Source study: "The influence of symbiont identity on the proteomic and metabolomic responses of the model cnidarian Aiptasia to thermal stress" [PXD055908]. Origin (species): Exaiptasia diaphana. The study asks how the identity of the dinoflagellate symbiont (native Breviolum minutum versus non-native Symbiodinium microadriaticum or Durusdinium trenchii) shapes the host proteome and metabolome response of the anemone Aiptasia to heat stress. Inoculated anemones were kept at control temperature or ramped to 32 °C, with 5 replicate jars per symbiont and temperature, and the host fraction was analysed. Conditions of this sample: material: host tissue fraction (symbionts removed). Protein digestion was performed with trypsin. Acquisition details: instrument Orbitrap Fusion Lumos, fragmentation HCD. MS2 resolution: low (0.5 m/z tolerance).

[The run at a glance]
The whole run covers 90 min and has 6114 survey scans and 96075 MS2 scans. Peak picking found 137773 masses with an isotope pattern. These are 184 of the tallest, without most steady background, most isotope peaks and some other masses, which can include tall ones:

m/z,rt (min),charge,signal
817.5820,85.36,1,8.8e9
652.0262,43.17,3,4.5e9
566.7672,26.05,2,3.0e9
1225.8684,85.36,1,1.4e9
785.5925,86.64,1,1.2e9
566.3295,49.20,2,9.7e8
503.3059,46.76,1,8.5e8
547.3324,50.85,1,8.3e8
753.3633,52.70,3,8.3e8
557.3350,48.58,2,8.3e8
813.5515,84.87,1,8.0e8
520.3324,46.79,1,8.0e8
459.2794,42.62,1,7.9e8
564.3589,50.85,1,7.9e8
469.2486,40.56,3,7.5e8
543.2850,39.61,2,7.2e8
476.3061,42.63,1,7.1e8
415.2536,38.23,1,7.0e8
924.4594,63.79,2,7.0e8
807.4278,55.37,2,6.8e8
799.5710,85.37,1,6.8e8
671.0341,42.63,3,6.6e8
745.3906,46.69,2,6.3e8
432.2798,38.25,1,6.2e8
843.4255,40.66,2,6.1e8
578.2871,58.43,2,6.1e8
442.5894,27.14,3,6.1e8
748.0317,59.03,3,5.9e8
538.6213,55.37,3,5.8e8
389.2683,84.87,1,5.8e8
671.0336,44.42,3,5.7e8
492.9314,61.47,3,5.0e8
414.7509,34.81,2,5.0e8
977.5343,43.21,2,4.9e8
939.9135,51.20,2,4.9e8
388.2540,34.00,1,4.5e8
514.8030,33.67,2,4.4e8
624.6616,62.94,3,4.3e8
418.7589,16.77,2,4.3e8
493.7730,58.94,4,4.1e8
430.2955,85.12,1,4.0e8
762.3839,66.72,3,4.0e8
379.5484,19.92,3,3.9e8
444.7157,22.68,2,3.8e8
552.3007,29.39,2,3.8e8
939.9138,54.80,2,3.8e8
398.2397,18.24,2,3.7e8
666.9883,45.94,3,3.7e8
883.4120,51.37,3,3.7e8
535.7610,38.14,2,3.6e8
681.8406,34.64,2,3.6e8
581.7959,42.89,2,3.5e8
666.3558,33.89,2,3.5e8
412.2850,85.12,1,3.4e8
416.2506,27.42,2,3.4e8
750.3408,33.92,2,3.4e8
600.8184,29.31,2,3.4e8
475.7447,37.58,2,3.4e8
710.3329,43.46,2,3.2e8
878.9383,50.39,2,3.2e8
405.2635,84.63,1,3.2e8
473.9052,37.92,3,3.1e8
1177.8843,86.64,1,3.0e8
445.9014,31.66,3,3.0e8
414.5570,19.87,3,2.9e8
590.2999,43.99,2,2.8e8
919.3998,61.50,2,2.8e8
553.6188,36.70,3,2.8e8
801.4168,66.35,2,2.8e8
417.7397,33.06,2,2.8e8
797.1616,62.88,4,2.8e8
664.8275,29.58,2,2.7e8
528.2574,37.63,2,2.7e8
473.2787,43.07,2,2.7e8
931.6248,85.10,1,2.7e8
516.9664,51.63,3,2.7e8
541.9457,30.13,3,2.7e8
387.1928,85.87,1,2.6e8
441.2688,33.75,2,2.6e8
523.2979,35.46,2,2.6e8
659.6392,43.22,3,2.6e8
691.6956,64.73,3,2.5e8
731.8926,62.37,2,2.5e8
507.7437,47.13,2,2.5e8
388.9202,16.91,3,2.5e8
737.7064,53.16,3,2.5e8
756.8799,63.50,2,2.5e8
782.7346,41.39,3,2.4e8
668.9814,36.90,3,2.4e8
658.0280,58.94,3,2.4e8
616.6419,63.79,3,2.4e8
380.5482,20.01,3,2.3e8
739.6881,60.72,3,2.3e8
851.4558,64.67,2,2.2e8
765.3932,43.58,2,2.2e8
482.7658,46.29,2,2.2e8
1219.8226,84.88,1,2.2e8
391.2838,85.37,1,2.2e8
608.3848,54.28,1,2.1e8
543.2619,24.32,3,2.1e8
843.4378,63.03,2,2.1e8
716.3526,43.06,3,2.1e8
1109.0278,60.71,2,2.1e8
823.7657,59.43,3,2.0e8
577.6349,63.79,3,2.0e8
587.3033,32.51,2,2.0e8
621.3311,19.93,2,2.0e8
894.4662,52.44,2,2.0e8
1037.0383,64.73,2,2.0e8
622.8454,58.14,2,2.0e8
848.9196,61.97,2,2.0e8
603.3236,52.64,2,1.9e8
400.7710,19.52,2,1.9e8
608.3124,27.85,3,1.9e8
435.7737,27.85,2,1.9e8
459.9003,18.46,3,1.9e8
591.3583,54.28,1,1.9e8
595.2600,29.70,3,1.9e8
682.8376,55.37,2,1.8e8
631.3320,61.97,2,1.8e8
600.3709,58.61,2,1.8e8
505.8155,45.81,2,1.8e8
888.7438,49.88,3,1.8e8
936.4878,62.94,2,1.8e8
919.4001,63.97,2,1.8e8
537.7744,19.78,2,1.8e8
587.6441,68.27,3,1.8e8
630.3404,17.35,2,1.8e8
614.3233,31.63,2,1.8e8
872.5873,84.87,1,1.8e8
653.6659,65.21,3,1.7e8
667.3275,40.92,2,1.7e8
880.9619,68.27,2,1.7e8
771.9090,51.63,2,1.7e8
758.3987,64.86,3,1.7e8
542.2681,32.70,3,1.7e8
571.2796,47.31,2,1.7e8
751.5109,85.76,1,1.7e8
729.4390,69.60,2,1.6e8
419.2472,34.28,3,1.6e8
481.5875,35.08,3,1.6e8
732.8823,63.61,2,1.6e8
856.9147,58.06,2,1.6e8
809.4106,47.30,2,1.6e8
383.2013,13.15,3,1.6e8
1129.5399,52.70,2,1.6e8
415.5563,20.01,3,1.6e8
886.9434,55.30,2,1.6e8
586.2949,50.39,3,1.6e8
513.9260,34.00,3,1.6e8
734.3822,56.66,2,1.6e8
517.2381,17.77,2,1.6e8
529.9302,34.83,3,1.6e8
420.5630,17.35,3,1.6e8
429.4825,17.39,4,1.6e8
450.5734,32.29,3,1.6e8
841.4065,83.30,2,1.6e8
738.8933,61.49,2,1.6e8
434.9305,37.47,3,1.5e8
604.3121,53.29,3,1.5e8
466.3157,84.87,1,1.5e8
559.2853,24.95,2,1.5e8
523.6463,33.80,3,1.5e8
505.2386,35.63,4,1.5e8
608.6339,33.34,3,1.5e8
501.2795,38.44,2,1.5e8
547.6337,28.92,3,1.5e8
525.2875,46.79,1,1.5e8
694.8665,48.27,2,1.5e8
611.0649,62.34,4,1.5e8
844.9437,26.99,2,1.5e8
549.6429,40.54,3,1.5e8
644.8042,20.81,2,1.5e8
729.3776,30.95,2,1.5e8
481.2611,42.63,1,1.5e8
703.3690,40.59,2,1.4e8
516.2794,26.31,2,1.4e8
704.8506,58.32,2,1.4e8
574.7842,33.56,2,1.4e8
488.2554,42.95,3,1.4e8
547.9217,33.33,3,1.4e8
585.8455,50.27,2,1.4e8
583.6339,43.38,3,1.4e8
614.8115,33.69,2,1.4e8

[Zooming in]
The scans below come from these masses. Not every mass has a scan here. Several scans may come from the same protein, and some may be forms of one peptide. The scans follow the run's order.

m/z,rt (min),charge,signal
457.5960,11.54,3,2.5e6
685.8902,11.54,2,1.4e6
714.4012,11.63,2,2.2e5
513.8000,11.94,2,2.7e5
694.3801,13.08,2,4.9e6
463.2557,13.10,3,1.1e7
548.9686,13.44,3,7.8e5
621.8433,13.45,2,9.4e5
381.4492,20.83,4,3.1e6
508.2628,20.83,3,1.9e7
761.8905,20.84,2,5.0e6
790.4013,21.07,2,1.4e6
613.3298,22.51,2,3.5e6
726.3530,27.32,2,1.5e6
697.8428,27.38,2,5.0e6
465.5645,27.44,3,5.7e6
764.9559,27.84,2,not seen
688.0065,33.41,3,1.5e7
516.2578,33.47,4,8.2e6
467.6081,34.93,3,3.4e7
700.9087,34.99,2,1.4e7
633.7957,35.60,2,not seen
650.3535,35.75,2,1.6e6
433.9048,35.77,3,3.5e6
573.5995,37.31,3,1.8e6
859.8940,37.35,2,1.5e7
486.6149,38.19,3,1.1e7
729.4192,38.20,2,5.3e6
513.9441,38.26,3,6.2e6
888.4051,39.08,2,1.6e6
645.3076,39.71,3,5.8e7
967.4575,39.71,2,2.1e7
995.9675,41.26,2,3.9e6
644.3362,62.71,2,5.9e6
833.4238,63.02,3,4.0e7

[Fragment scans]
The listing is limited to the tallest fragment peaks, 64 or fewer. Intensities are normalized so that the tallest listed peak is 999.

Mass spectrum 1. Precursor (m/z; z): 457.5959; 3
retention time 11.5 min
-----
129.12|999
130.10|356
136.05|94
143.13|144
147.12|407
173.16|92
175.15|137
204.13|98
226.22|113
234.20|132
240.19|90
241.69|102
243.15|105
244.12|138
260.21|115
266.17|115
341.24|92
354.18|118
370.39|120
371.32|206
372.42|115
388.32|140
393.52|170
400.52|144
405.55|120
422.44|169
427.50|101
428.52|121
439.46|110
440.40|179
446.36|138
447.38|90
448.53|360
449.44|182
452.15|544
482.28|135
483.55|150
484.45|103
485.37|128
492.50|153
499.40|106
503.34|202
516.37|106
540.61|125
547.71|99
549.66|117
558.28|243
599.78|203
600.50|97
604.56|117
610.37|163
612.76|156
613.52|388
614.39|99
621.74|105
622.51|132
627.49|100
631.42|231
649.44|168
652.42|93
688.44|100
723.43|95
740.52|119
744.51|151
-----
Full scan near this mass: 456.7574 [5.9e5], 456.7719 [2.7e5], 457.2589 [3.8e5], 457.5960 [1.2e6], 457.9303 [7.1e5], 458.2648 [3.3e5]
Suggested sequence: KQNQQLKDQLK
Estimated confidence: 0.99
From: Uncharacterized protein (A0A913WWE5)
Peak identities: y1 = 147.12, y2 = 260.21, y3 = 388.32, y4 = 503.34, y5 = 631.42, y6 = 744.51, b4 = 499.40, b6 = 740.52, y4-H2O = 485.37, b2-NH3 = 240.19, b3-NH3 = 354.18, b4-NH3 = 482.28, y1-H2O or b2^2 = 129.12

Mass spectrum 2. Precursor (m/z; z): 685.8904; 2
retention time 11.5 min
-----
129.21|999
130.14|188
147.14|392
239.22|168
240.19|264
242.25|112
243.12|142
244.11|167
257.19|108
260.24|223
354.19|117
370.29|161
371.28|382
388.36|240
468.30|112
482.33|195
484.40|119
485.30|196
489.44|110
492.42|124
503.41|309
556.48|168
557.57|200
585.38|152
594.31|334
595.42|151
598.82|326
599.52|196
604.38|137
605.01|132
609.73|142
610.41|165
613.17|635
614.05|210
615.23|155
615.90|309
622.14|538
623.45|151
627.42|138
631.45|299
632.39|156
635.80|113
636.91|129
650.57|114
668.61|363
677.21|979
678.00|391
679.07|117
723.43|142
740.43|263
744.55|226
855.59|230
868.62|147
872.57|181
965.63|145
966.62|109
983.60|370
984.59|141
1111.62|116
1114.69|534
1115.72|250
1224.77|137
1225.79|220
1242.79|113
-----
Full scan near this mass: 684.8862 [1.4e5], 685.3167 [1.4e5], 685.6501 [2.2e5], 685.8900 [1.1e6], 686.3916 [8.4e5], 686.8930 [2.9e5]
The same neutral mass as scan 1, at another charge and at about the same time. Shared peaks include scan 1's b6, y1, y2, y3, y4, y5 and y6.
Suggested sequence: KQNQQLKDQLK
Estimated confidence: 0.99
From: Uncharacterized protein (A0A913WWE5)
Peak identities: y1 = 147.14, y2 = 260.24, y3 = 388.36, y4 = 503.41, y5 = 631.45, y6 = 744.55, y7 = 872.57, y9 = 1114.69, y10 = 1242.79, y10^2 = 622.14, b2 = 257.19, b3 = 371.28, b5 = 627.42, b6 = 740.43, b7 = 868.62, b8 = 983.60, b9 = 1111.62, b9^2 = 556.48, b10 = 1224.77, y1-H2O = 129.21, y2-H2O = 242.25, y3-H2O = 370.29, y4-H2O = 485.30, y7-NH3 = 855.59, b2-H2O = 239.22, b2-NH3 = 240.19, b3-NH3 = 354.19, b4-NH3 = 482.33, b5-NH3 = 610.41, b6-NH3 = 723.43, b8-H2O = 965.63, b10^2 or y10-H2O^2 = 613.17, prec-H2O^2 = 677.21, y5 isotope = 632.39, b8-H2O isotope = 966.62, b8 isotope = 984.59, y9 isotope = 1115.72

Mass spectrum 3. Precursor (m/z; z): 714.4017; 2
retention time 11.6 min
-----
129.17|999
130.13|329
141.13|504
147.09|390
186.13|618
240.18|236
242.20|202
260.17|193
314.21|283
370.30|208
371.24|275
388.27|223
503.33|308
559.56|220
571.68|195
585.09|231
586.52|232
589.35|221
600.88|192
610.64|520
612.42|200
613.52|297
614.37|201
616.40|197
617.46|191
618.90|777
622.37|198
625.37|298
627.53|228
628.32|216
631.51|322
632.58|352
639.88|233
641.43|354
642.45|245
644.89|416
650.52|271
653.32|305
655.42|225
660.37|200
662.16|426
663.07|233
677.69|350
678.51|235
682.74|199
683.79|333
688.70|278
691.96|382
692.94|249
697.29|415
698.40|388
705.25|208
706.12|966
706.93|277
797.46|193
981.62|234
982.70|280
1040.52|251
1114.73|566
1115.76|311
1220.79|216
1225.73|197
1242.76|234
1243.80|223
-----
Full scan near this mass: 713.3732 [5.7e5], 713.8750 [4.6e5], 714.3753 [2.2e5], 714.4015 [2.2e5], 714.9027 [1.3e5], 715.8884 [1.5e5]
Relative to scan 2, the neutral mass is about 57.02 Da heavier. The peaks in common include scan 2's y1, y2, y3, y4, y5, y9 and y10. Moved by the same mass: that scan's b2 to 314.21, b6 to 797.46, b8 to 1040.52.
Suggested sequence: (+57.02)-KQNQQLKDQLK
Estimated confidence: 0.70
Alternatives: K(+57.02)QNQQLKDQLK (0.05); anything else (0.25)
From: Uncharacterized protein (A0A913WWE5), if the peptide is right
Peak identities for the first candidate: y1 = 147.09, y2 = 260.17, y3 = 388.27, y4 = 503.33, y5 = 631.51, y9 = 1114.73, y10 = 1242.76, b1 = 186.13, b2 = 314.21, b6 = 797.46, b8 = 1040.52, b10^2 = 641.43, y1-H2O = 129.17, y2-H2O = 242.20, y3-H2O = 370.30, y3-NH3 = 371.24, y10-NH3 = 1225.73, prec-H2O^2 = 705.25, y9 isotope = 1115.76, y10 isotope = 1243.80

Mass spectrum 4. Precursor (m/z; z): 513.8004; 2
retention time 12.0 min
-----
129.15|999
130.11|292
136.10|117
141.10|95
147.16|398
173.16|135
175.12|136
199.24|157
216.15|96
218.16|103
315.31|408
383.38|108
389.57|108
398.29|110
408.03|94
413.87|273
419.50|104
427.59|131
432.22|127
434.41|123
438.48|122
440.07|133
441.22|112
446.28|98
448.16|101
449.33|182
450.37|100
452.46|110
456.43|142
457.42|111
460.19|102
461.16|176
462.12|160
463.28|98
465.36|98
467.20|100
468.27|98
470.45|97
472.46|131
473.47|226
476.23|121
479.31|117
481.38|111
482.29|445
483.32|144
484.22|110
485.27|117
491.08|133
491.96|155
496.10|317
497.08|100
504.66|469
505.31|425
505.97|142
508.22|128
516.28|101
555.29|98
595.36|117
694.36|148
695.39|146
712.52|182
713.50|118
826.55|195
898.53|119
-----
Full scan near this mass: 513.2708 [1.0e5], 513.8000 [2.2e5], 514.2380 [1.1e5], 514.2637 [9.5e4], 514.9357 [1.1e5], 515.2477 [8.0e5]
Suggested sequence: EANGKLVPAK
Estimated confidence: 0.99
From: Uncharacterized protein (A0A913WWE5)
Peak identities: y1 = 147.16, y2 = 218.16, y8 = 826.55, y9^2 = 449.33, y1-H2O = 129.15, b5-H2O = 482.29, b6-H2O = 595.36, a2 = 173.16, y3 or b3 = 315.31, y7 or b7 = 712.52, prec-H2O^2 = 504.66, b5-H2O isotope = 483.32

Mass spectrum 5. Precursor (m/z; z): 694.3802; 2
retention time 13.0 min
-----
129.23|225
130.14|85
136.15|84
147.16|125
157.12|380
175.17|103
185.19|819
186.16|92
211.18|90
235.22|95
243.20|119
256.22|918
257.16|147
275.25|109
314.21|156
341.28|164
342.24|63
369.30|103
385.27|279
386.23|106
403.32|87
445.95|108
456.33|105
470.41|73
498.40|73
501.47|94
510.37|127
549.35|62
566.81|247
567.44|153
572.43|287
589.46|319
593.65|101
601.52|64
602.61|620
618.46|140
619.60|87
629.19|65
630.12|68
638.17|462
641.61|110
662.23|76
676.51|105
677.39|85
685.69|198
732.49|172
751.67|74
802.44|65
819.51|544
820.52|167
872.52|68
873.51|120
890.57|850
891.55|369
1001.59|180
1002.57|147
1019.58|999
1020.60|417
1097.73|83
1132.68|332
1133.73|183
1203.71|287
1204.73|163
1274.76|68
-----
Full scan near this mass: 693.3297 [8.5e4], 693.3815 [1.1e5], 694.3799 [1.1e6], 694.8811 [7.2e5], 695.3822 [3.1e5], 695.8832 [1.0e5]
Suggested sequence: IAALEASNSQQKK
Estimated confidence: 0.99
From: Uncharacterized protein (A0A913WWE5)
Peak identities: y1 = 147.16, y2 = 275.25, y3 = 403.32, y5 = 618.46, y6 = 732.49, y7 = 819.51, y8 = 890.57, y8^2 = 445.95, y9 = 1019.58, y9^2 = 510.37, y10 = 1132.68, y10^2 = 566.81, y11 = 1203.71, y11^2 = 602.61, y12 = 1274.76, y12^2 = 638.17, b2 = 185.19, b3 = 256.22, b4 = 369.30, b5 = 498.40, y3-H2O = 385.27, y5-NH3 = 601.52, y7-NH3 = 802.44, y8-H2O = 872.52, y8-NH3 = 873.51, y9-H2O = 1001.59, y9-H2O^2 = 501.47, a2 = 157.12, a4 = 341.28, a5 = 470.41, prec-H2O^2 = 685.69, y7 isotope = 820.52, y8 isotope = 891.55, y9 isotope = 1020.60, y10 isotope = 1133.73, y11 isotope = 1204.73

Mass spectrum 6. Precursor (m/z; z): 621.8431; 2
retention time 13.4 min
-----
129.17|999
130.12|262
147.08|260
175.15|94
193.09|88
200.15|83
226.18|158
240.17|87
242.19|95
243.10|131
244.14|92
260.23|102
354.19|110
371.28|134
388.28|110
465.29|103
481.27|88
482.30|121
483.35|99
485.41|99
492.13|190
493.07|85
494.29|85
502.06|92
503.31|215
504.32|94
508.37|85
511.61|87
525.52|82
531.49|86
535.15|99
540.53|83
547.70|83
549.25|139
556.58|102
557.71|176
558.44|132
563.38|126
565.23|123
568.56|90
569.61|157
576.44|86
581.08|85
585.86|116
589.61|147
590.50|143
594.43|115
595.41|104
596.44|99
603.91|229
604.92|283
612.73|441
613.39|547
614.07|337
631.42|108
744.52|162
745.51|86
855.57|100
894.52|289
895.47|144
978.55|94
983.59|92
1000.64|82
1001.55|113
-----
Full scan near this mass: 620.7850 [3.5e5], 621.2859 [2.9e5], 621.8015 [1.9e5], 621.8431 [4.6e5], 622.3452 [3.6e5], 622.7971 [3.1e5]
Relative to scan 1, the neutral mass is about 128.09 Da lighter. Recurring here: that scan's y1, y2, y3, y4, y5 and y6. Moved by the same mass: scan 1's b4 to 371.28 (b3 here).
Suggested sequence: QNQQLKDQLK
Estimated confidence: 0.99
From: Uncharacterized protein (A0A913WWE5)
Peak identities: y1 = 147.08, y2 = 260.23, y3 = 388.28, y4 = 503.31, y5 = 631.42, y6 = 744.52, y8 = 1000.64, b2 = 243.10, b3 = 371.28, y1-H2O = 129.17, y2-H2O = 242.19, b2-NH3 = 226.18, b3-NH3 = 354.19, b4-H2O = 481.27, b4-NH3 = 482.30, b5-H2O = 594.43, b7 or y7-NH3 = 855.57, b8 or y8-NH3 = 983.59, prec-H2O^2 = 612.73, y4 isotope = 504.32, y6 isotope = 745.51

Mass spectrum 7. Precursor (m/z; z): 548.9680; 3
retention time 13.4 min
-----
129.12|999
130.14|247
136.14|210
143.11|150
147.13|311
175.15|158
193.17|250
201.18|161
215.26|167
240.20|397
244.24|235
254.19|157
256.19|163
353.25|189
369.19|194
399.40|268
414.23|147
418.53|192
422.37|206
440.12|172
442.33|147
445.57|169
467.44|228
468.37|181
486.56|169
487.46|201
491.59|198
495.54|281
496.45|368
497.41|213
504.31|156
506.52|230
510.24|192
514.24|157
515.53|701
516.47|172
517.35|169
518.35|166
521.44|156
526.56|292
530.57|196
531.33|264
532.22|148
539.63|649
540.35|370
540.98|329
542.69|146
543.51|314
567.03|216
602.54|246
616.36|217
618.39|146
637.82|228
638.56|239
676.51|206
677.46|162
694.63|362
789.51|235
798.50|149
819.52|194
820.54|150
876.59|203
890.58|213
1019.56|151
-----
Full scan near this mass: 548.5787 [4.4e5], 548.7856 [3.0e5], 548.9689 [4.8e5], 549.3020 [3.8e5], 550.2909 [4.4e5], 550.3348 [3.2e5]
Compared with scan 5, this peptide measures about 257.14 Da heavier. The peaks in common include scan 5's y5, y7, y8, y9, y9^2, y10^2, y11^2 and y12^2. Shifted by that mass: scan 5's b2 to 442.33 (b4 here).
Suggested sequence: EKIAALEASNSQQKK
Estimated confidence: 0.99
From: Uncharacterized protein (A0A913WWE5)
Peak identities: y1 = 147.13, y4 = 531.33, y5 = 618.39, y7 = 819.52, y8 = 890.58, y9 = 1019.56, y9^2 = 510.24, y10^2 = 567.03, y11^2 = 602.54, y12^2 = 637.82, y13^2 = 694.63, b4 = 442.33, y1-H2O = 129.12, b2-H2O = 240.20, b3-H2O = 353.25, b8^2 or a4 = 414.23, b10^2 or y4-NH3 = 514.24

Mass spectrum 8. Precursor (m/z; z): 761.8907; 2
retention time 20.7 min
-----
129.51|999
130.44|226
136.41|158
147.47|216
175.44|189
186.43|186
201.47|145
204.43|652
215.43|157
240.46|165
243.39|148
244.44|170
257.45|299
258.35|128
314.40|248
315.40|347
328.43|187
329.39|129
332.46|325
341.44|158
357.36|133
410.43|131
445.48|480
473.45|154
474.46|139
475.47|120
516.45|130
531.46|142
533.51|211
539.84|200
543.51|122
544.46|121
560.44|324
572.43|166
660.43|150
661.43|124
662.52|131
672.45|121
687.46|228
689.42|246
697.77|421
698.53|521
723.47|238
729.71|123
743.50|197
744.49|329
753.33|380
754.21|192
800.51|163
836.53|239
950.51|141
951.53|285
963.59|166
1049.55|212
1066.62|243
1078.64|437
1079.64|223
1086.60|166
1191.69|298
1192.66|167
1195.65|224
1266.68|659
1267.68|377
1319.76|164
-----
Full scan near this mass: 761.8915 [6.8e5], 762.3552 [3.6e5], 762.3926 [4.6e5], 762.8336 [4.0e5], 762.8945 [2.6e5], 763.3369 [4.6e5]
Suggested sequence: KKAEDDLYDLQGK
Estimated confidence: 0.99
From: Uncharacterized protein (A0A913WWE5)
Peak identities: y2 = 204.43, y3 = 332.46, y4 = 445.48, y5 = 560.44, y6 = 723.47, y7 = 836.53, y8 = 951.53, y9 = 1066.62, y10 = 1195.65, y11 = 1266.68, y12^2 = 697.77, b2 = 257.45, b3 = 328.43, b5 = 572.43, b6 = 687.46, b7 = 800.51, b8 = 963.59, b9 = 1078.64, b9^2 = 539.84, b10 = 1191.69, b11 = 1319.76, b11^2 = 660.43, y3-H2O = 314.40, y9-NH3 = 1049.55, prec-H2O^2 = 753.33, b9 isotope = 1079.64, b10 isotope = 1192.66, y11 isotope = 1267.68

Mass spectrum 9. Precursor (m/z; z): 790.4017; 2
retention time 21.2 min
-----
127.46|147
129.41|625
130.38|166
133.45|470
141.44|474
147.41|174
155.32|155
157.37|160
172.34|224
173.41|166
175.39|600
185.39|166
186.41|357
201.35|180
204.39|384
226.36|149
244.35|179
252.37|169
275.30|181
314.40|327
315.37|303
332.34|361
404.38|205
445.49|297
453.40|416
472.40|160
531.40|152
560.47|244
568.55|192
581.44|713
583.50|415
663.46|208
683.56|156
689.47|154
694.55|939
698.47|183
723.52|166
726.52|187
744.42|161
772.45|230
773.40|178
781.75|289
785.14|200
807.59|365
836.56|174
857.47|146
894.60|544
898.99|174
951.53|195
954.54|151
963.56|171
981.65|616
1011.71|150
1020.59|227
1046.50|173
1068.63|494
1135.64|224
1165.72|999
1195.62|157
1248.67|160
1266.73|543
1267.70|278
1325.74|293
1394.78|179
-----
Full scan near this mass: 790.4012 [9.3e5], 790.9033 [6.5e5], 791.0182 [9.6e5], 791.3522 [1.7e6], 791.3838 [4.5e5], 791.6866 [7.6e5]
Compared with scan 8, the neutral mass is about 57.02 Da heavier. Recurring here: that scan's y3, y4, y5, y6, y7, y8, y10 and y11. Moved by the same mass: scan 8's b2 to 314.40, b6 to 744.42, b7 to 857.47, b8 to 1020.59, b9 to 1135.64.
Suggested sequence: (+57.02)-KKAEDDLYDLQGK
Estimated confidence: 0.75
Alternatives: KK(+57.02)AEDDLYDLQGK (0.05); K(+57.02)KAEDDLYDLQGK (0.05)
From: Uncharacterized protein (A0A913WWE5)
Peak identities for the first candidate: y1 = 147.41, y2 = 204.39, y3 = 332.34, y4 = 445.49, y5 = 560.47, y6 = 723.52, y7 = 836.56, y8 = 951.53, y10 = 1195.62, y11 = 1266.73, y12 = 1394.78, b1 = 186.41, b2 = 314.40, b6 = 744.42, b7 = 857.47, b8 = 1020.59, b9 = 1135.64, b9^2 = 568.55, b10 = 1248.67, b6-H2O = 726.52, prec-H2O^2 = 781.75, y11 isotope = 1267.70

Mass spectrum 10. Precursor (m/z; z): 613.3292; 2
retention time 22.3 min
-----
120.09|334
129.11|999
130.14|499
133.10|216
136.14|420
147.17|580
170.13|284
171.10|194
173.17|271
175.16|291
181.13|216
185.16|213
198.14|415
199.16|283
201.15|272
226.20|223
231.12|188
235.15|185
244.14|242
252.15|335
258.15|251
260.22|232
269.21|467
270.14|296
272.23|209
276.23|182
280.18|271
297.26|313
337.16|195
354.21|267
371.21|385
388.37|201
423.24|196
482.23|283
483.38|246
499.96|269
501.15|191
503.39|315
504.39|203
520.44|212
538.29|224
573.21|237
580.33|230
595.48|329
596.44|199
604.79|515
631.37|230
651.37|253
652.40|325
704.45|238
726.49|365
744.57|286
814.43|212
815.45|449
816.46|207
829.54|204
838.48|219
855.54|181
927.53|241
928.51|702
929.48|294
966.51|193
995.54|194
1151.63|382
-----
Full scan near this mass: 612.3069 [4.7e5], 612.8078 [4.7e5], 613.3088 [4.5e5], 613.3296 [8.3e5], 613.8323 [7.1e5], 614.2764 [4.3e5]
Against scan 6, the neutral mass is about 17.03 Da lighter. The peaks in common include scan 6's y1, y2, y3, y4, y5 and y6. Shifted by that mass: that scan's b2 to 226.20, b3 to 354.21.
Suggested sequence: (-17.03)-QNQQLKDQLK
Estimated confidence: 0.99
From: Uncharacterized protein (A0A913WWE5)
Peak identities: y1 = 147.17, y2 = 260.22, y3 = 388.37, y4 = 503.39, y5 = 631.37, y6 = 744.57, b2 = 226.20, b3 = 354.21, b4 = 482.23, b5 = 595.48, b7 = 838.48, b8 = 966.51, y1-H2O = 129.11, y7-NH3 = 855.54, b3-NH3 = 337.16, a2 = 198.14, prec-H2O^2 = 604.79

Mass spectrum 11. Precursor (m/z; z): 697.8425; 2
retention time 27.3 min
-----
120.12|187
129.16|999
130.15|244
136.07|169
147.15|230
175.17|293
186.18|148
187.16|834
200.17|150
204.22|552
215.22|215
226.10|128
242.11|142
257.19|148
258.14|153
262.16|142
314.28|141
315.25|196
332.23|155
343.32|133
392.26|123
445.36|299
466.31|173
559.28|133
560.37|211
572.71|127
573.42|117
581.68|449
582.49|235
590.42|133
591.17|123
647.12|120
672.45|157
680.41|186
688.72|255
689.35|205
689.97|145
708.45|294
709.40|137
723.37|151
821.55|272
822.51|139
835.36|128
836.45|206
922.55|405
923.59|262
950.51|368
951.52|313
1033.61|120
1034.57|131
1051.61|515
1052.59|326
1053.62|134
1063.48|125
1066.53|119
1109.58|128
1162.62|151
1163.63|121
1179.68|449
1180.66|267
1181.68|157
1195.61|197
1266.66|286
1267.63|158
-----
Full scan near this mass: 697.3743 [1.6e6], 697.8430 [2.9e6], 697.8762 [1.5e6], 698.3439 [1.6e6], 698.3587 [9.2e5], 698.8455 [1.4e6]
Against scan 8, the neutral mass is about 128.10 Da lighter. Recurring here: scan 8's y4, y5, y6, y7, y8, y9, y10 and y11. Moved by the same mass: that scan's b3 to 200.17 (b2 here), b6 to 559.28 (b5 here), b7 to 672.45 (b6 here), b8 to 835.36 (b7 here), b9 to 950.51 (b8 here).
Suggested sequence: KAEDDLYDLQGK
Estimated confidence: 0.99
From: Uncharacterized protein (A0A913WWE5)
Peak identities: y1 = 147.15, y2 = 204.22, y3 = 332.23, y4 = 445.36, y5 = 560.37, y6 = 723.37, y7 = 836.45, y8 = 951.52, y9 = 1066.53, y10 = 1195.61, y11 = 1266.66, b2 = 200.17, b5 = 559.28, b6 = 672.45, b7 = 835.36, b8 = 950.51, b9 = 1063.48, y1-H2O = 129.16, y2-H2O = 186.18, y2-NH3 = 187.16, y3-H2O = 314.28, y3-NH3 = 315.25, imm Y = 136.07, y11 isotope = 1267.63

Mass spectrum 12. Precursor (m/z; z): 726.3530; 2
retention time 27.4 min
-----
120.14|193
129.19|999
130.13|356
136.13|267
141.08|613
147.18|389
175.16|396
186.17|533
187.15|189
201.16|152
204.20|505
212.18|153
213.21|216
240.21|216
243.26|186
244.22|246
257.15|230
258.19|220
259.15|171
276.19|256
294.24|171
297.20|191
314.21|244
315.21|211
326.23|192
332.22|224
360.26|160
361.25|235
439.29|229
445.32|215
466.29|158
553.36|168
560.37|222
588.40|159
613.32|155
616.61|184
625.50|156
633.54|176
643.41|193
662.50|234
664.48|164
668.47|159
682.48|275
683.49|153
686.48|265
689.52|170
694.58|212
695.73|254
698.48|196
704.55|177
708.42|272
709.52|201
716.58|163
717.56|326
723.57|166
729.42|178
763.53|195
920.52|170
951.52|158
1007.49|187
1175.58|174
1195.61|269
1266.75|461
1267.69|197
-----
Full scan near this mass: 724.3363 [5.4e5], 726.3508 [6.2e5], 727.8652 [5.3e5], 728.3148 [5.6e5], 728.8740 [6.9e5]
Against scan 11, the neutral mass is about 57.02 Da heavier. Recurring here: that scan's y2, y3, y4, y5, y6, y8, y10 and y11. Shifted by that mass: scan 11's b2 to 257.15, b6 to 729.42, b8 to 1007.49.
Suggested sequence: (+57.02)-KAEDDLYDLQGK
Estimated confidence: 0.70
Alternatives: K(+57.02)AEDDLYDLQGK (0.10); anything else (0.20)
From: Uncharacterized protein (A0A913WWE5), if the peptide is right
Peak identities for the first candidate: y1 = 147.18, y2 = 204.20, y3 = 332.22, y4 = 445.32, y5 = 560.37, y6 = 723.57, y8 = 951.52, y10 = 1195.61, y11 = 1266.75, b1 = 186.17, b2 = 257.15, b6 = 729.42, b8 = 1007.49, y1-H2O = 129.19, y3-H2O = 314.21, b2-NH3 = 240.21, a5 = 588.40, prec-H2O^2 = 717.56, imm Y = 136.13, y11 isotope = 1267.69

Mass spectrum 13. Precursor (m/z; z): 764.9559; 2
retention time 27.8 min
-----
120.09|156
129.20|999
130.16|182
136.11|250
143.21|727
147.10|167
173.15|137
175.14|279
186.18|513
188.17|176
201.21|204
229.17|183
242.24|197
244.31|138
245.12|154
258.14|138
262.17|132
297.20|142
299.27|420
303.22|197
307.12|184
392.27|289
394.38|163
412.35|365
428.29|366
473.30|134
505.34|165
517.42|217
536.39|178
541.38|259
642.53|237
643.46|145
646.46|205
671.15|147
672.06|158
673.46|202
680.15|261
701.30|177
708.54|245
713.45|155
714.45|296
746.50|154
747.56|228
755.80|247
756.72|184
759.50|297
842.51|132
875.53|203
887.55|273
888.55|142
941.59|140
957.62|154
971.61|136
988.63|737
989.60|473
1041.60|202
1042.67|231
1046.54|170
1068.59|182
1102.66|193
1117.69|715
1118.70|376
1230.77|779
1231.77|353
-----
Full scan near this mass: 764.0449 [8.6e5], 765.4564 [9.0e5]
Suggested sequence: IGKLETQIETLRK
Estimated confidence: 0.99
From: Uncharacterized protein (A0A913WWE5)
Peak identities: y1 = 147.10, y2 = 303.22, y4 = 517.42, y5 = 646.46, y6 = 759.50, y7 = 887.55, y8 = 988.63, y9 = 1117.69, y10 = 1230.77, y11^2 = 680.15, y12^2 = 708.54, b3 = 299.27, b4 = 412.35, b5 = 541.38, b6 = 642.53, y1-H2O = 129.20, y8-NH3 = 971.61, b4-H2O = 394.38, a2 = 143.21, y7 isotope = 888.55, y8 isotope = 989.60, y9 isotope = 1118.70, y10 isotope = 1231.77

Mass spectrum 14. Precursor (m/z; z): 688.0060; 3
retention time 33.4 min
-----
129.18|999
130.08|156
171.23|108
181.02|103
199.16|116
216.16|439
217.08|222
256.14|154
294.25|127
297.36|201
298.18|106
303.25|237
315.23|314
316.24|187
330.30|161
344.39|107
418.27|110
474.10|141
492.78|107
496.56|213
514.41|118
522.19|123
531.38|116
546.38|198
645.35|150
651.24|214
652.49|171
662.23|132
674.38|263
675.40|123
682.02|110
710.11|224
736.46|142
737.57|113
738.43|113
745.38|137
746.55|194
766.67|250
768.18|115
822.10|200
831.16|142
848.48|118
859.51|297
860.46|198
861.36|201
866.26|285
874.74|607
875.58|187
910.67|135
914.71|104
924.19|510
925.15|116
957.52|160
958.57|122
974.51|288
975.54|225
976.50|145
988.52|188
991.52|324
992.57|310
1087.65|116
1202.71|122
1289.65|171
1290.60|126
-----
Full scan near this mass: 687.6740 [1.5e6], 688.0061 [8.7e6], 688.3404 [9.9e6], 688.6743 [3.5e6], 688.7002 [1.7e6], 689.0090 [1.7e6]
Suggested sequence: SKVSELESDLDNAQQDRK
Estimated confidence: 0.99
From: Uncharacterized protein (A0A913WWE5)
Peak identities: y2 = 303.25, y3 = 418.27, y4 = 546.38, y5 = 674.38, y6 = 745.38, y7 = 859.51, y8 = 974.51, y9 = 1087.65, y10 = 1202.71, y11 = 1289.65, y11^2 = 645.35, y12^2 = 710.11, y13^2 = 766.67, y14^2 = 831.16, y15^2 = 874.74, y16^2 = 924.19, b2 = 216.16, b3 = 315.23, b5 = 531.38, y1-H2O = 129.18, y14-H2O^2 = 822.10, b2-NH3 = 199.16, y8-NH3 or b9-H2O = 957.52, prec-H2O^3 = 682.02, y5 isotope = 675.40, y11 isotope = 1290.60

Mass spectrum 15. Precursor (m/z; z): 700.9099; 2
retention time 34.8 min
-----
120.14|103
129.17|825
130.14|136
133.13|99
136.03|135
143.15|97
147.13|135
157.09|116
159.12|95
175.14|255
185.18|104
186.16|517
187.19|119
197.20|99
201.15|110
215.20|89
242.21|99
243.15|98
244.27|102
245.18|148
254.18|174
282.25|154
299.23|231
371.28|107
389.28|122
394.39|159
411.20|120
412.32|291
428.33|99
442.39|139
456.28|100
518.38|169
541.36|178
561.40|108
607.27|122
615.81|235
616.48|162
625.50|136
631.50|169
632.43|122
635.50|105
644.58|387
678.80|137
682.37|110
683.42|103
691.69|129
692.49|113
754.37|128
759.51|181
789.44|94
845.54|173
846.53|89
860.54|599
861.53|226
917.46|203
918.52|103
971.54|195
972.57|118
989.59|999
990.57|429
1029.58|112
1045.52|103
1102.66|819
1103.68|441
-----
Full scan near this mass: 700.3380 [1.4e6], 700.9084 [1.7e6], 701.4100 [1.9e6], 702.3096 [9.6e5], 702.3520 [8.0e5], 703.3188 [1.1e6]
Relative to scan 13, this peptide measures about 128.09 Da lighter. Shared peaks include that scan's b3, b4 and b5. Moved by the same mass: that scan's y2 to 175.14 (y1 here), y4 to 389.28 (y3 here), y5 to 518.38 (y4 here), y6 to 631.50 (y5 here), y7 to 759.51 (y6 here).
Suggested sequence: IGKLETQIETLR
Estimated confidence: 0.99
From: Uncharacterized protein (A0A913WWE5)
Peak identities: y1 = 175.14, y3 = 389.28, y4 = 518.38, y5 = 631.50, y6 = 759.51, y7 = 860.54, y8 = 989.59, y9 = 1102.66, y11^2 = 644.58, b3 = 299.23, b4 = 412.32, b5 = 541.36, y1-H2O = 157.09, y8-H2O = 971.54, b3-NH3 = 282.25, b4-H2O = 394.39, b6-NH3 = 625.50, a2 = 143.15, y3-H2O or y6-H2O^2 = 371.28, y7 isotope = 861.53, y8 isotope = 990.57, y9 isotope = 1103.68

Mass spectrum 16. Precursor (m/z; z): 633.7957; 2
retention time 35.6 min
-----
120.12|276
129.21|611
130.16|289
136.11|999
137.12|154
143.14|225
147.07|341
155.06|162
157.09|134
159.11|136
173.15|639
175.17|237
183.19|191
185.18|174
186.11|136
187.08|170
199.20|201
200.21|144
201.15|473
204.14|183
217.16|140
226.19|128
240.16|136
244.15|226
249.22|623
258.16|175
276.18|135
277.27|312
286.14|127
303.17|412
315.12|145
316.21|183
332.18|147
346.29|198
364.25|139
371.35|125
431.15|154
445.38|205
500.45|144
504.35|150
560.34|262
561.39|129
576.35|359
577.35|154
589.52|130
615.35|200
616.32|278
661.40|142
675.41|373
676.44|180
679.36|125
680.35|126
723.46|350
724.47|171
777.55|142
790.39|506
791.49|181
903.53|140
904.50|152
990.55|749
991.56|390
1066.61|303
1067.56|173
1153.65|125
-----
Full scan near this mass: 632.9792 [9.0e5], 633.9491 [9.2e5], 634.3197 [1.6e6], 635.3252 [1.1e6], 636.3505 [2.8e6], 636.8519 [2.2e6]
Against scan 11, this peptide measures about 128.09 Da lighter. Recurring here: scan 11's y1, y2, y3, y4, y5, y6 and y9. Shifted by that mass: scan 11's b5 to 431.15 (b4 here).
Suggested sequence: AEDDLYDLQGK
Estimated confidence: 0.99
From: Uncharacterized protein (A0A913WWE5)
Peak identities: y1 = 147.07, y2 = 204.14, y3 = 332.18, y4 = 445.38, y5 = 560.34, y6 = 723.46, y9 = 1066.61, b2 = 201.15, b3 = 316.21, b4 = 431.15, y1-H2O = 129.21, b2-H2O = 183.19, a2 = 173.15, a6 = 679.36, imm Y = 136.11, y5 isotope = 561.39, y6 isotope = 724.47, y9 isotope = 1067.56

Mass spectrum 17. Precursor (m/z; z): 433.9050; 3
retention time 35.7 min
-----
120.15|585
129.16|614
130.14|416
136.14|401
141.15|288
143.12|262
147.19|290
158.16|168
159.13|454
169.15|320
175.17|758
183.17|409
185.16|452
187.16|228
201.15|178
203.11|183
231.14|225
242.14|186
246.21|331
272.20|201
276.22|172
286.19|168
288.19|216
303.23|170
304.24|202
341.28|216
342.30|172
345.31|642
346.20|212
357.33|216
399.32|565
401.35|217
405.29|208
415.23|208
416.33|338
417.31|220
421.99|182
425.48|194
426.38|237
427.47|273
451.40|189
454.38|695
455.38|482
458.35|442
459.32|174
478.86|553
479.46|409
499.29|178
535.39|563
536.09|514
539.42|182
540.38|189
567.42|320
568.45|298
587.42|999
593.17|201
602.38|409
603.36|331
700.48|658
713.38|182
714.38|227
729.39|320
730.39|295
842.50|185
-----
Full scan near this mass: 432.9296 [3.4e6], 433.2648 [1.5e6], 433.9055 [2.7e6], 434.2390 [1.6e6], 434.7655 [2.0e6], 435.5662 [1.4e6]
Suggested sequence: DDINRDLLVAR
Estimated confidence: 0.99
From: Uncharacterized protein (A0A913WWE5)
Peak identities: y1 = 175.17, y2 = 246.21, y3 = 345.31, y4 = 458.35, y5^2 = 286.19, y8^2 = 478.86, y9^2 = 535.39, y10^2 = 593.17, b2 = 231.14, b6 = 729.39, y1-NH3 = 158.16, a2 = 203.11, y7^2 or b7^2 = 421.99, b7 or y7 = 842.50, y4 isotope = 459.32

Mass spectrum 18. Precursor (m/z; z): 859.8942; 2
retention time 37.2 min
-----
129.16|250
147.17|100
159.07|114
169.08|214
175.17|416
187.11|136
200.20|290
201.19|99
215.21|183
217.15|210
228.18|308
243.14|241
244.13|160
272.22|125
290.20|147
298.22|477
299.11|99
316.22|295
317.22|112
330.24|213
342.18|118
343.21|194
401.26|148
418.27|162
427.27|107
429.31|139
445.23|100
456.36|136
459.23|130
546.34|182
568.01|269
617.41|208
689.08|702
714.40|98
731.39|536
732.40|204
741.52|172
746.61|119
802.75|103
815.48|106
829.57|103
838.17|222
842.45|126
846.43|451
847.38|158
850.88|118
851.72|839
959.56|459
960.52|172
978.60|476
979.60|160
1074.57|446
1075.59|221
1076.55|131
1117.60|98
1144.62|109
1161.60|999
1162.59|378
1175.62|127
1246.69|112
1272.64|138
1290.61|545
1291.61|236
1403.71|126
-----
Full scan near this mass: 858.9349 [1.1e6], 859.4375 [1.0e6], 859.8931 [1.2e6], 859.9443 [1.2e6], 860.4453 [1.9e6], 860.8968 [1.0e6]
Suggested sequence: VSELESDLDNAQQDR
Estimated confidence: 0.99
From: Uncharacterized protein (A0A913WWE5)
Peak identities: y1 = 175.17, y2 = 290.20, y3 = 418.27, y4 = 546.34, y6 = 731.39, y7 = 846.43, y8 = 959.56, y9 = 1074.57, y10 = 1161.60, y11 = 1290.61, y12 = 1403.71, b2 = 187.11, b3 = 316.22, b4 = 429.31, y2-H2O = 272.22, y6-NH3 = 714.40, y11-H2O = 1272.64, b2-H2O = 169.08, b3-H2O = 298.22, a2 = 159.07, a4 or y3-NH3 = 401.26, y5 or a6 = 617.41, prec-H2O^2 = 850.88, y6 isotope = 732.40, y7 isotope = 847.38, y8 isotope = 960.52, y9 isotope = 1075.59, y10 isotope = 1162.59, y11 isotope = 1291.61

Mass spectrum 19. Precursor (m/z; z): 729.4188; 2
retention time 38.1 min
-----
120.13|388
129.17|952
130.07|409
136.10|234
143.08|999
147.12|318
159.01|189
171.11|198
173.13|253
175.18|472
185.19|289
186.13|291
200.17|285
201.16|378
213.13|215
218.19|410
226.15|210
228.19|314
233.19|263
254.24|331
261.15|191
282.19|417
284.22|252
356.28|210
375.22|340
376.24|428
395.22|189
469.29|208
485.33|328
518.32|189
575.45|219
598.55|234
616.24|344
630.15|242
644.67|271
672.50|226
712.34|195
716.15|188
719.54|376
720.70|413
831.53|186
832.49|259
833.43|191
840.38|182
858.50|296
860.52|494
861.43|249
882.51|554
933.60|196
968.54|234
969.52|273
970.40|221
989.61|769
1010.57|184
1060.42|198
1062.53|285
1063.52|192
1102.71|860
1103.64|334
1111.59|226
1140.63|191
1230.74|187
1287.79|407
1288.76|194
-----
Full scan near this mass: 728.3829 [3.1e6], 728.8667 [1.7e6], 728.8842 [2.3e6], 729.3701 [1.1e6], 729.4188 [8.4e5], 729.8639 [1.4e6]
Relative to scan 15, this peptide measures about 57.02 Da heavier. The peaks in common include that scan's y1, y4, y7, y8, y9 and y11^2. Moved by the same mass: scan 15's b3 to 356.28, b4 to 469.29, b5 to 598.55.
Suggested sequence: (+57.02)-IGKLETQIETLR
Estimated confidence: 0.85
Alternatives: anything else (0.15)
From: Uncharacterized protein (A0A913WWE5)
Peak identities: y1 = 175.18, y4 = 518.32, y7 = 860.52, y8 = 989.61, y9 = 1102.71, y10 = 1230.74, y10^2 = 616.24, y11 = 1287.79, y11^2 = 644.67, b1 = 171.11, b2 = 228.19, b3 = 356.28, b4 = 469.29, b5 = 598.55, a1 = 143.08, a2 = 200.17, prec-H2O^2 = 720.70, y7 isotope = 861.43, y9 isotope = 1103.64, y11 isotope = 1288.76

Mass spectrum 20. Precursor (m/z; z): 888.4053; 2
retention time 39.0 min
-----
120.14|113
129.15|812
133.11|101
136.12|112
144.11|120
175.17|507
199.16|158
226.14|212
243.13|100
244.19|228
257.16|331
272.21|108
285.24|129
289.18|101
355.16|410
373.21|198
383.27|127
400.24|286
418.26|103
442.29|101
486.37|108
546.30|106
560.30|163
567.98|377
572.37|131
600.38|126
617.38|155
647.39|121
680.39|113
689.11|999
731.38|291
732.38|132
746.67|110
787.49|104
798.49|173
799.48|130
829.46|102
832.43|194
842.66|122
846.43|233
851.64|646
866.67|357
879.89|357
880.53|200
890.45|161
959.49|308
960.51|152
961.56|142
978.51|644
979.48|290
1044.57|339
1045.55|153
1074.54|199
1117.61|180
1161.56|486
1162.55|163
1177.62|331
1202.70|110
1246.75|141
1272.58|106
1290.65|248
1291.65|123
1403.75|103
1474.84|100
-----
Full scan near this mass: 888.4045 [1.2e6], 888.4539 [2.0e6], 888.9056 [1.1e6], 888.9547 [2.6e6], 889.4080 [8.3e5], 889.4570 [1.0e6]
Compared with scan 18, this peptide measures about 57.02 Da heavier. Recurring here: that scan's y4, y6, y7, y8, y9, y10, y11 and y12. Moved by the same mass: that scan's b2 to 244.19, b3 to 373.21, b4 to 486.37.
Suggested sequence: (+57.02)-VSELESDLDNAQQDR
Estimated confidence: 0.65
Alternatives: anything else (0.35)
From: Uncharacterized protein (A0A913WWE5), if the peptide is right
Peak identities: y1 = 175.17, y3 = 418.26, y4 = 546.30, y5 = 617.38, y6 = 731.38, y7 = 846.43, y8 = 959.49, y9 = 1074.54, y10 = 1161.56, y11 = 1290.65, y12 = 1403.75, b2 = 244.19, b3 = 373.21, b4 = 486.37, b9 = 1045.55, y2-H2O = 272.21, y3-H2O = 400.24, y5-NH3 = 600.38, y11-H2O = 1272.58, b2-H2O = 226.14, b3-H2O = 355.16, a1 = 129.15, prec-H2O^2 = 879.89, y6 isotope = 732.38, y8 isotope = 960.51, y10 isotope = 1162.55, y11 isotope = 1291.65

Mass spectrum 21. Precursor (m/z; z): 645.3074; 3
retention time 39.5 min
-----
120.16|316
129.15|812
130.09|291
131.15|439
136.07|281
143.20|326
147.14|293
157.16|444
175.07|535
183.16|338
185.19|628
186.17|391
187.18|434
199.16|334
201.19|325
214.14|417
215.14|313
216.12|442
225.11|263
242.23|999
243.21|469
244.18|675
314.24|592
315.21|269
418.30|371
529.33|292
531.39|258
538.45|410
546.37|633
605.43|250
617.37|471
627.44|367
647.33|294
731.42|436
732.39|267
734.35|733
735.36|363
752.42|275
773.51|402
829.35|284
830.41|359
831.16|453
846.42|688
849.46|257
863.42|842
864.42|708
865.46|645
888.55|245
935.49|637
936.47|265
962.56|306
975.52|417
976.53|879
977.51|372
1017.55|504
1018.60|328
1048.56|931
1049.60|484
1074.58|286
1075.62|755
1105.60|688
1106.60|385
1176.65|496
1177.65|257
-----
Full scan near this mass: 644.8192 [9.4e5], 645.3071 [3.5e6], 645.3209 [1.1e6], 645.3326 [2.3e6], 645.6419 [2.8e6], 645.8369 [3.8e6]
Compared with scan 14, the neutral mass is about 128.10 Da lighter. Recurring here: that scan's b2 and b5. Moved by the same mass: that scan's y2 to 175.07 (y1 here), y4 to 418.30 (y3 here), y5 to 546.37 (y4 here), y6 to 617.37 (y5 here), y7 to 731.42 (y6 here).
Suggested sequence: SKVSELESDLDNAQQDR
Estimated confidence: 0.99
From: Uncharacterized protein (A0A913WWE5)
Peak identities: y1 = 175.07, y3 = 418.30, y4 = 546.37, y5 = 617.37, y6 = 731.42, y7 = 846.42, y9 = 1074.58, b2 = 216.12, b5 = 531.39, b7 = 773.51, b9 = 975.52, y1-H2O = 157.16, y7-NH3 = 829.35, y6 isotope = 732.39

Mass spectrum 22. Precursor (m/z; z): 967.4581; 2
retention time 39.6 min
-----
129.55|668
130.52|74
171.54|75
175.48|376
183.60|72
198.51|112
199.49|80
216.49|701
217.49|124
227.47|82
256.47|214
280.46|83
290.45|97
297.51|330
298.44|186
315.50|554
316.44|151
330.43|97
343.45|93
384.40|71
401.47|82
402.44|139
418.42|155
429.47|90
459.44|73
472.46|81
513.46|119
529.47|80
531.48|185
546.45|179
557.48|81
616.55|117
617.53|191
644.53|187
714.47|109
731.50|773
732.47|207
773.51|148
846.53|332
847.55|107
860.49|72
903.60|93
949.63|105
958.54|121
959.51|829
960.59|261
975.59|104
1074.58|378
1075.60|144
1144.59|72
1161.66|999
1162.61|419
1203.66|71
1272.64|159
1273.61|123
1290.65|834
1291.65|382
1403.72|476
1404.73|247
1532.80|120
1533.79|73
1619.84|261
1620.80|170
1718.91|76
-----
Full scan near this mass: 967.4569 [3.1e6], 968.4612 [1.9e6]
Same neutral mass as scan 21, in a different charge state and at about the same time. Recurring here: that scan's b9, y1, y3, y4, y5, y6, y7 and y9.
Suggested sequence: SKVSELESDLDNAQQDR
Estimated confidence: 0.99
From: Uncharacterized protein (A0A913WWE5)
Peak identities: y1 = 175.48, y2 = 290.45, y3 = 418.42, y4 = 546.45, y5 = 617.53, y6 = 731.50, y7 = 846.53, y8 = 959.51, y9 = 1074.58, y10 = 1161.66, y11 = 1290.65, y12 = 1403.72, y13 = 1532.80, y14 = 1619.84, y15 = 1718.91, b2 = 216.49, b3 = 315.50, b4 = 402.44, b5 = 531.48, b6 = 644.53, b7 = 773.51, b8 = 860.49, b9 = 975.59, b11 = 1203.66, y3-NH3 = 401.47, y6-NH3 = 714.47, y10-NH3 = 1144.59, y11-H2O = 1272.64, b3-H2O = 297.51, b4-H2O = 384.40, b5-H2O = 513.46, a6 = 616.55, y6 isotope = 732.47, y7 isotope = 847.55, y8 isotope = 960.59, y9 isotope = 1075.60, y10 isotope = 1162.61, y11-H2O isotope = 1273.61, y11 isotope = 1291.65, y12 isotope = 1404.73, y13 isotope = 1533.79, y14 isotope = 1620.80

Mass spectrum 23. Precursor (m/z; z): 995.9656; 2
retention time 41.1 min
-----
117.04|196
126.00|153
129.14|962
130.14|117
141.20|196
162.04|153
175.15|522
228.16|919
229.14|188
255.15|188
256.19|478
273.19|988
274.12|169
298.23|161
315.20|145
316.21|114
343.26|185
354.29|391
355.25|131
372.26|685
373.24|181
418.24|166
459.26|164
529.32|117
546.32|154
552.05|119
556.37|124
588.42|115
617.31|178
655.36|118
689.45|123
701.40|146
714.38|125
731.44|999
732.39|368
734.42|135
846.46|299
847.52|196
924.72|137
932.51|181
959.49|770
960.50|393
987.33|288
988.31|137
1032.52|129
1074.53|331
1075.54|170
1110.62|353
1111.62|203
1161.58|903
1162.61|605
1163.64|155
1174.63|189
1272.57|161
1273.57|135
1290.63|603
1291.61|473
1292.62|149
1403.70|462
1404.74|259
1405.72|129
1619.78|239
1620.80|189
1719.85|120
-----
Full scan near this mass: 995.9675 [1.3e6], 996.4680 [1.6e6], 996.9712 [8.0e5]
Relative to scan 22, the neutral mass is about 57.02 Da heavier. Recurring here: that scan's y6, y7, y8, y9, y10, y11, y12 and y14. Moved by the same mass: scan 22's b2 to 273.19, b3 to 372.26, b4 to 459.26, b5 to 588.42, b6 to 701.40.
Suggested sequence: (+57.02)-SKVSELESDLDNAQQDR
Estimated confidence: 0.70
Alternatives: anything else (0.30)
From: Uncharacterized protein (A0A913WWE5), if the peptide is right
Peak identities: y1 = 175.15, y3 = 418.24, y4 = 546.32, y5 = 617.31, y6 = 731.44, y7 = 846.46, y8 = 959.49, y9 = 1074.53, y10 = 1161.58, y11 = 1290.63, y12 = 1403.70, y14 = 1619.78, b2 = 273.19, b3 = 372.26, b4 = 459.26, b5 = 588.42, b6 = 701.40, b9 = 1032.52, y4-NH3 = 529.32, y6-NH3 = 714.38, y11-H2O = 1272.57, b2-H2O = 255.15, b2-NH3 = 256.19, b3-H2O = 354.29, a1 = 117.04, prec-H2O^2 = 987.33, b3 isotope = 373.24, y6 isotope = 732.39, y7 isotope = 847.52, y8 isotope = 960.50, y9 isotope = 1075.54, y10 isotope = 1162.61, y11 isotope = 1291.61, y12 isotope = 1404.74, y14 isotope = 1620.80

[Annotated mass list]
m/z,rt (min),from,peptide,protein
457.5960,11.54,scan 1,KQNQQLKDQLK,Uncharacterized protein (A0A913WWE5)
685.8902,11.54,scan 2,KQNQQLKDQLK,Uncharacterized protein (A0A913WWE5)
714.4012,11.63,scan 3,(+57.02)-KQNQQLKDQLK (uncertain),"Uncharacterized protein (A0A913WWE5), if the peptide is right"
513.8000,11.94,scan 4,EANGKLVPAK,Uncharacterized protein (A0A913WWE5)
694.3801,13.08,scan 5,IAALEASNSQQKK,Uncharacterized protein (A0A913WWE5)
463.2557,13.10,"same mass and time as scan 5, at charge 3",IAALEASNSQQKK,Uncharacterized protein (A0A913WWE5)
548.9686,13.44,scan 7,EKIAALEASNSQQKK,Uncharacterized protein (A0A913WWE5)
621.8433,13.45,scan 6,QNQQLKDQLK,Uncharacterized protein (A0A913WWE5)
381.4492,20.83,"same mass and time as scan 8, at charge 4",KKAEDDLYDLQGK,Uncharacterized protein (A0A913WWE5)
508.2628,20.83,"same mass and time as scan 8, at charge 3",KKAEDDLYDLQGK,Uncharacterized protein (A0A913WWE5)
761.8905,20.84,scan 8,KKAEDDLYDLQGK,Uncharacterized protein (A0A913WWE5)
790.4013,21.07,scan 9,(+57.02)-KKAEDDLYDLQGK (site uncertain),Uncharacterized protein (A0A913WWE5)
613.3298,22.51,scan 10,(-17.03)-QNQQLKDQLK,Uncharacterized protein (A0A913WWE5)
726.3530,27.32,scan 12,(+57.02)-KAEDDLYDLQGK (uncertain),"Uncharacterized protein (A0A913WWE5), if the peptide is right"
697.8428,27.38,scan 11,KAEDDLYDLQGK,Uncharacterized protein (A0A913WWE5)
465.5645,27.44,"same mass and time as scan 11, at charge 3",KAEDDLYDLQGK,Uncharacterized protein (A0A913WWE5)
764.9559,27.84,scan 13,IGKLETQIETLRK,Uncharacterized protein (A0A913WWE5)
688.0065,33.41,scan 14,SKVSELESDLDNAQQDRK,Uncharacterized protein (A0A913WWE5)
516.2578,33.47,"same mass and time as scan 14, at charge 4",SKVSELESDLDNAQQDRK,Uncharacterized protein (A0A913WWE5)
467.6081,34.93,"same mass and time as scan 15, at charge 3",IGKLETQIETLR,Uncharacterized protein (A0A913WWE5)
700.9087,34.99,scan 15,IGKLETQIETLR,Uncharacterized protein (A0A913WWE5)
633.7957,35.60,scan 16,AEDDLYDLQGK,Uncharacterized protein (A0A913WWE5)
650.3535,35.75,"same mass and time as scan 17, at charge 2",DDINRDLLVAR,Uncharacterized protein (A0A913WWE5)
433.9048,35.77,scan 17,DDINRDLLVAR,Uncharacterized protein (A0A913WWE5)
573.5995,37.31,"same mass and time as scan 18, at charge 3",VSELESDLDNAQQDR,Uncharacterized protein (A0A913WWE5)
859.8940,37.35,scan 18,VSELESDLDNAQQDR,Uncharacterized protein (A0A913WWE5)
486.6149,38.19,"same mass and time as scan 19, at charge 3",(+57.02)-IGKLETQIETLR,Uncharacterized protein (A0A913WWE5)
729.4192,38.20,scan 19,(+57.02)-IGKLETQIETLR,Uncharacterized protein (A0A913WWE5)
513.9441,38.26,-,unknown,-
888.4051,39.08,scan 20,(+57.02)-VSELESDLDNAQQDR (uncertain),"Uncharacterized protein (A0A913WWE5), if the peptide is right"
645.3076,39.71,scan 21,SKVSELESDLDNAQQDR,Uncharacterized protein (A0A913WWE5)
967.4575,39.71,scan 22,SKVSELESDLDNAQQDR,Uncharacterized protein (A0A913WWE5)
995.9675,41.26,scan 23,(+57.02)-SKVSELESDLDNAQQDR (uncertain),"Uncharacterized protein (A0A913WWE5), if the peptide is right"
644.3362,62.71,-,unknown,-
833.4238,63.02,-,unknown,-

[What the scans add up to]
- Scans 1, 2, 4, 5, 6, 7, 8, 9, 10, 11, 13, 14, 15, 16, 17, 18, 19, 21 and 22: 14 peptides of Uncharacterized protein (A0A913WWE5). These scans cover residues 906-994 of its 2825 residues. Scans 3, 12, 20 and 23 may belong here too.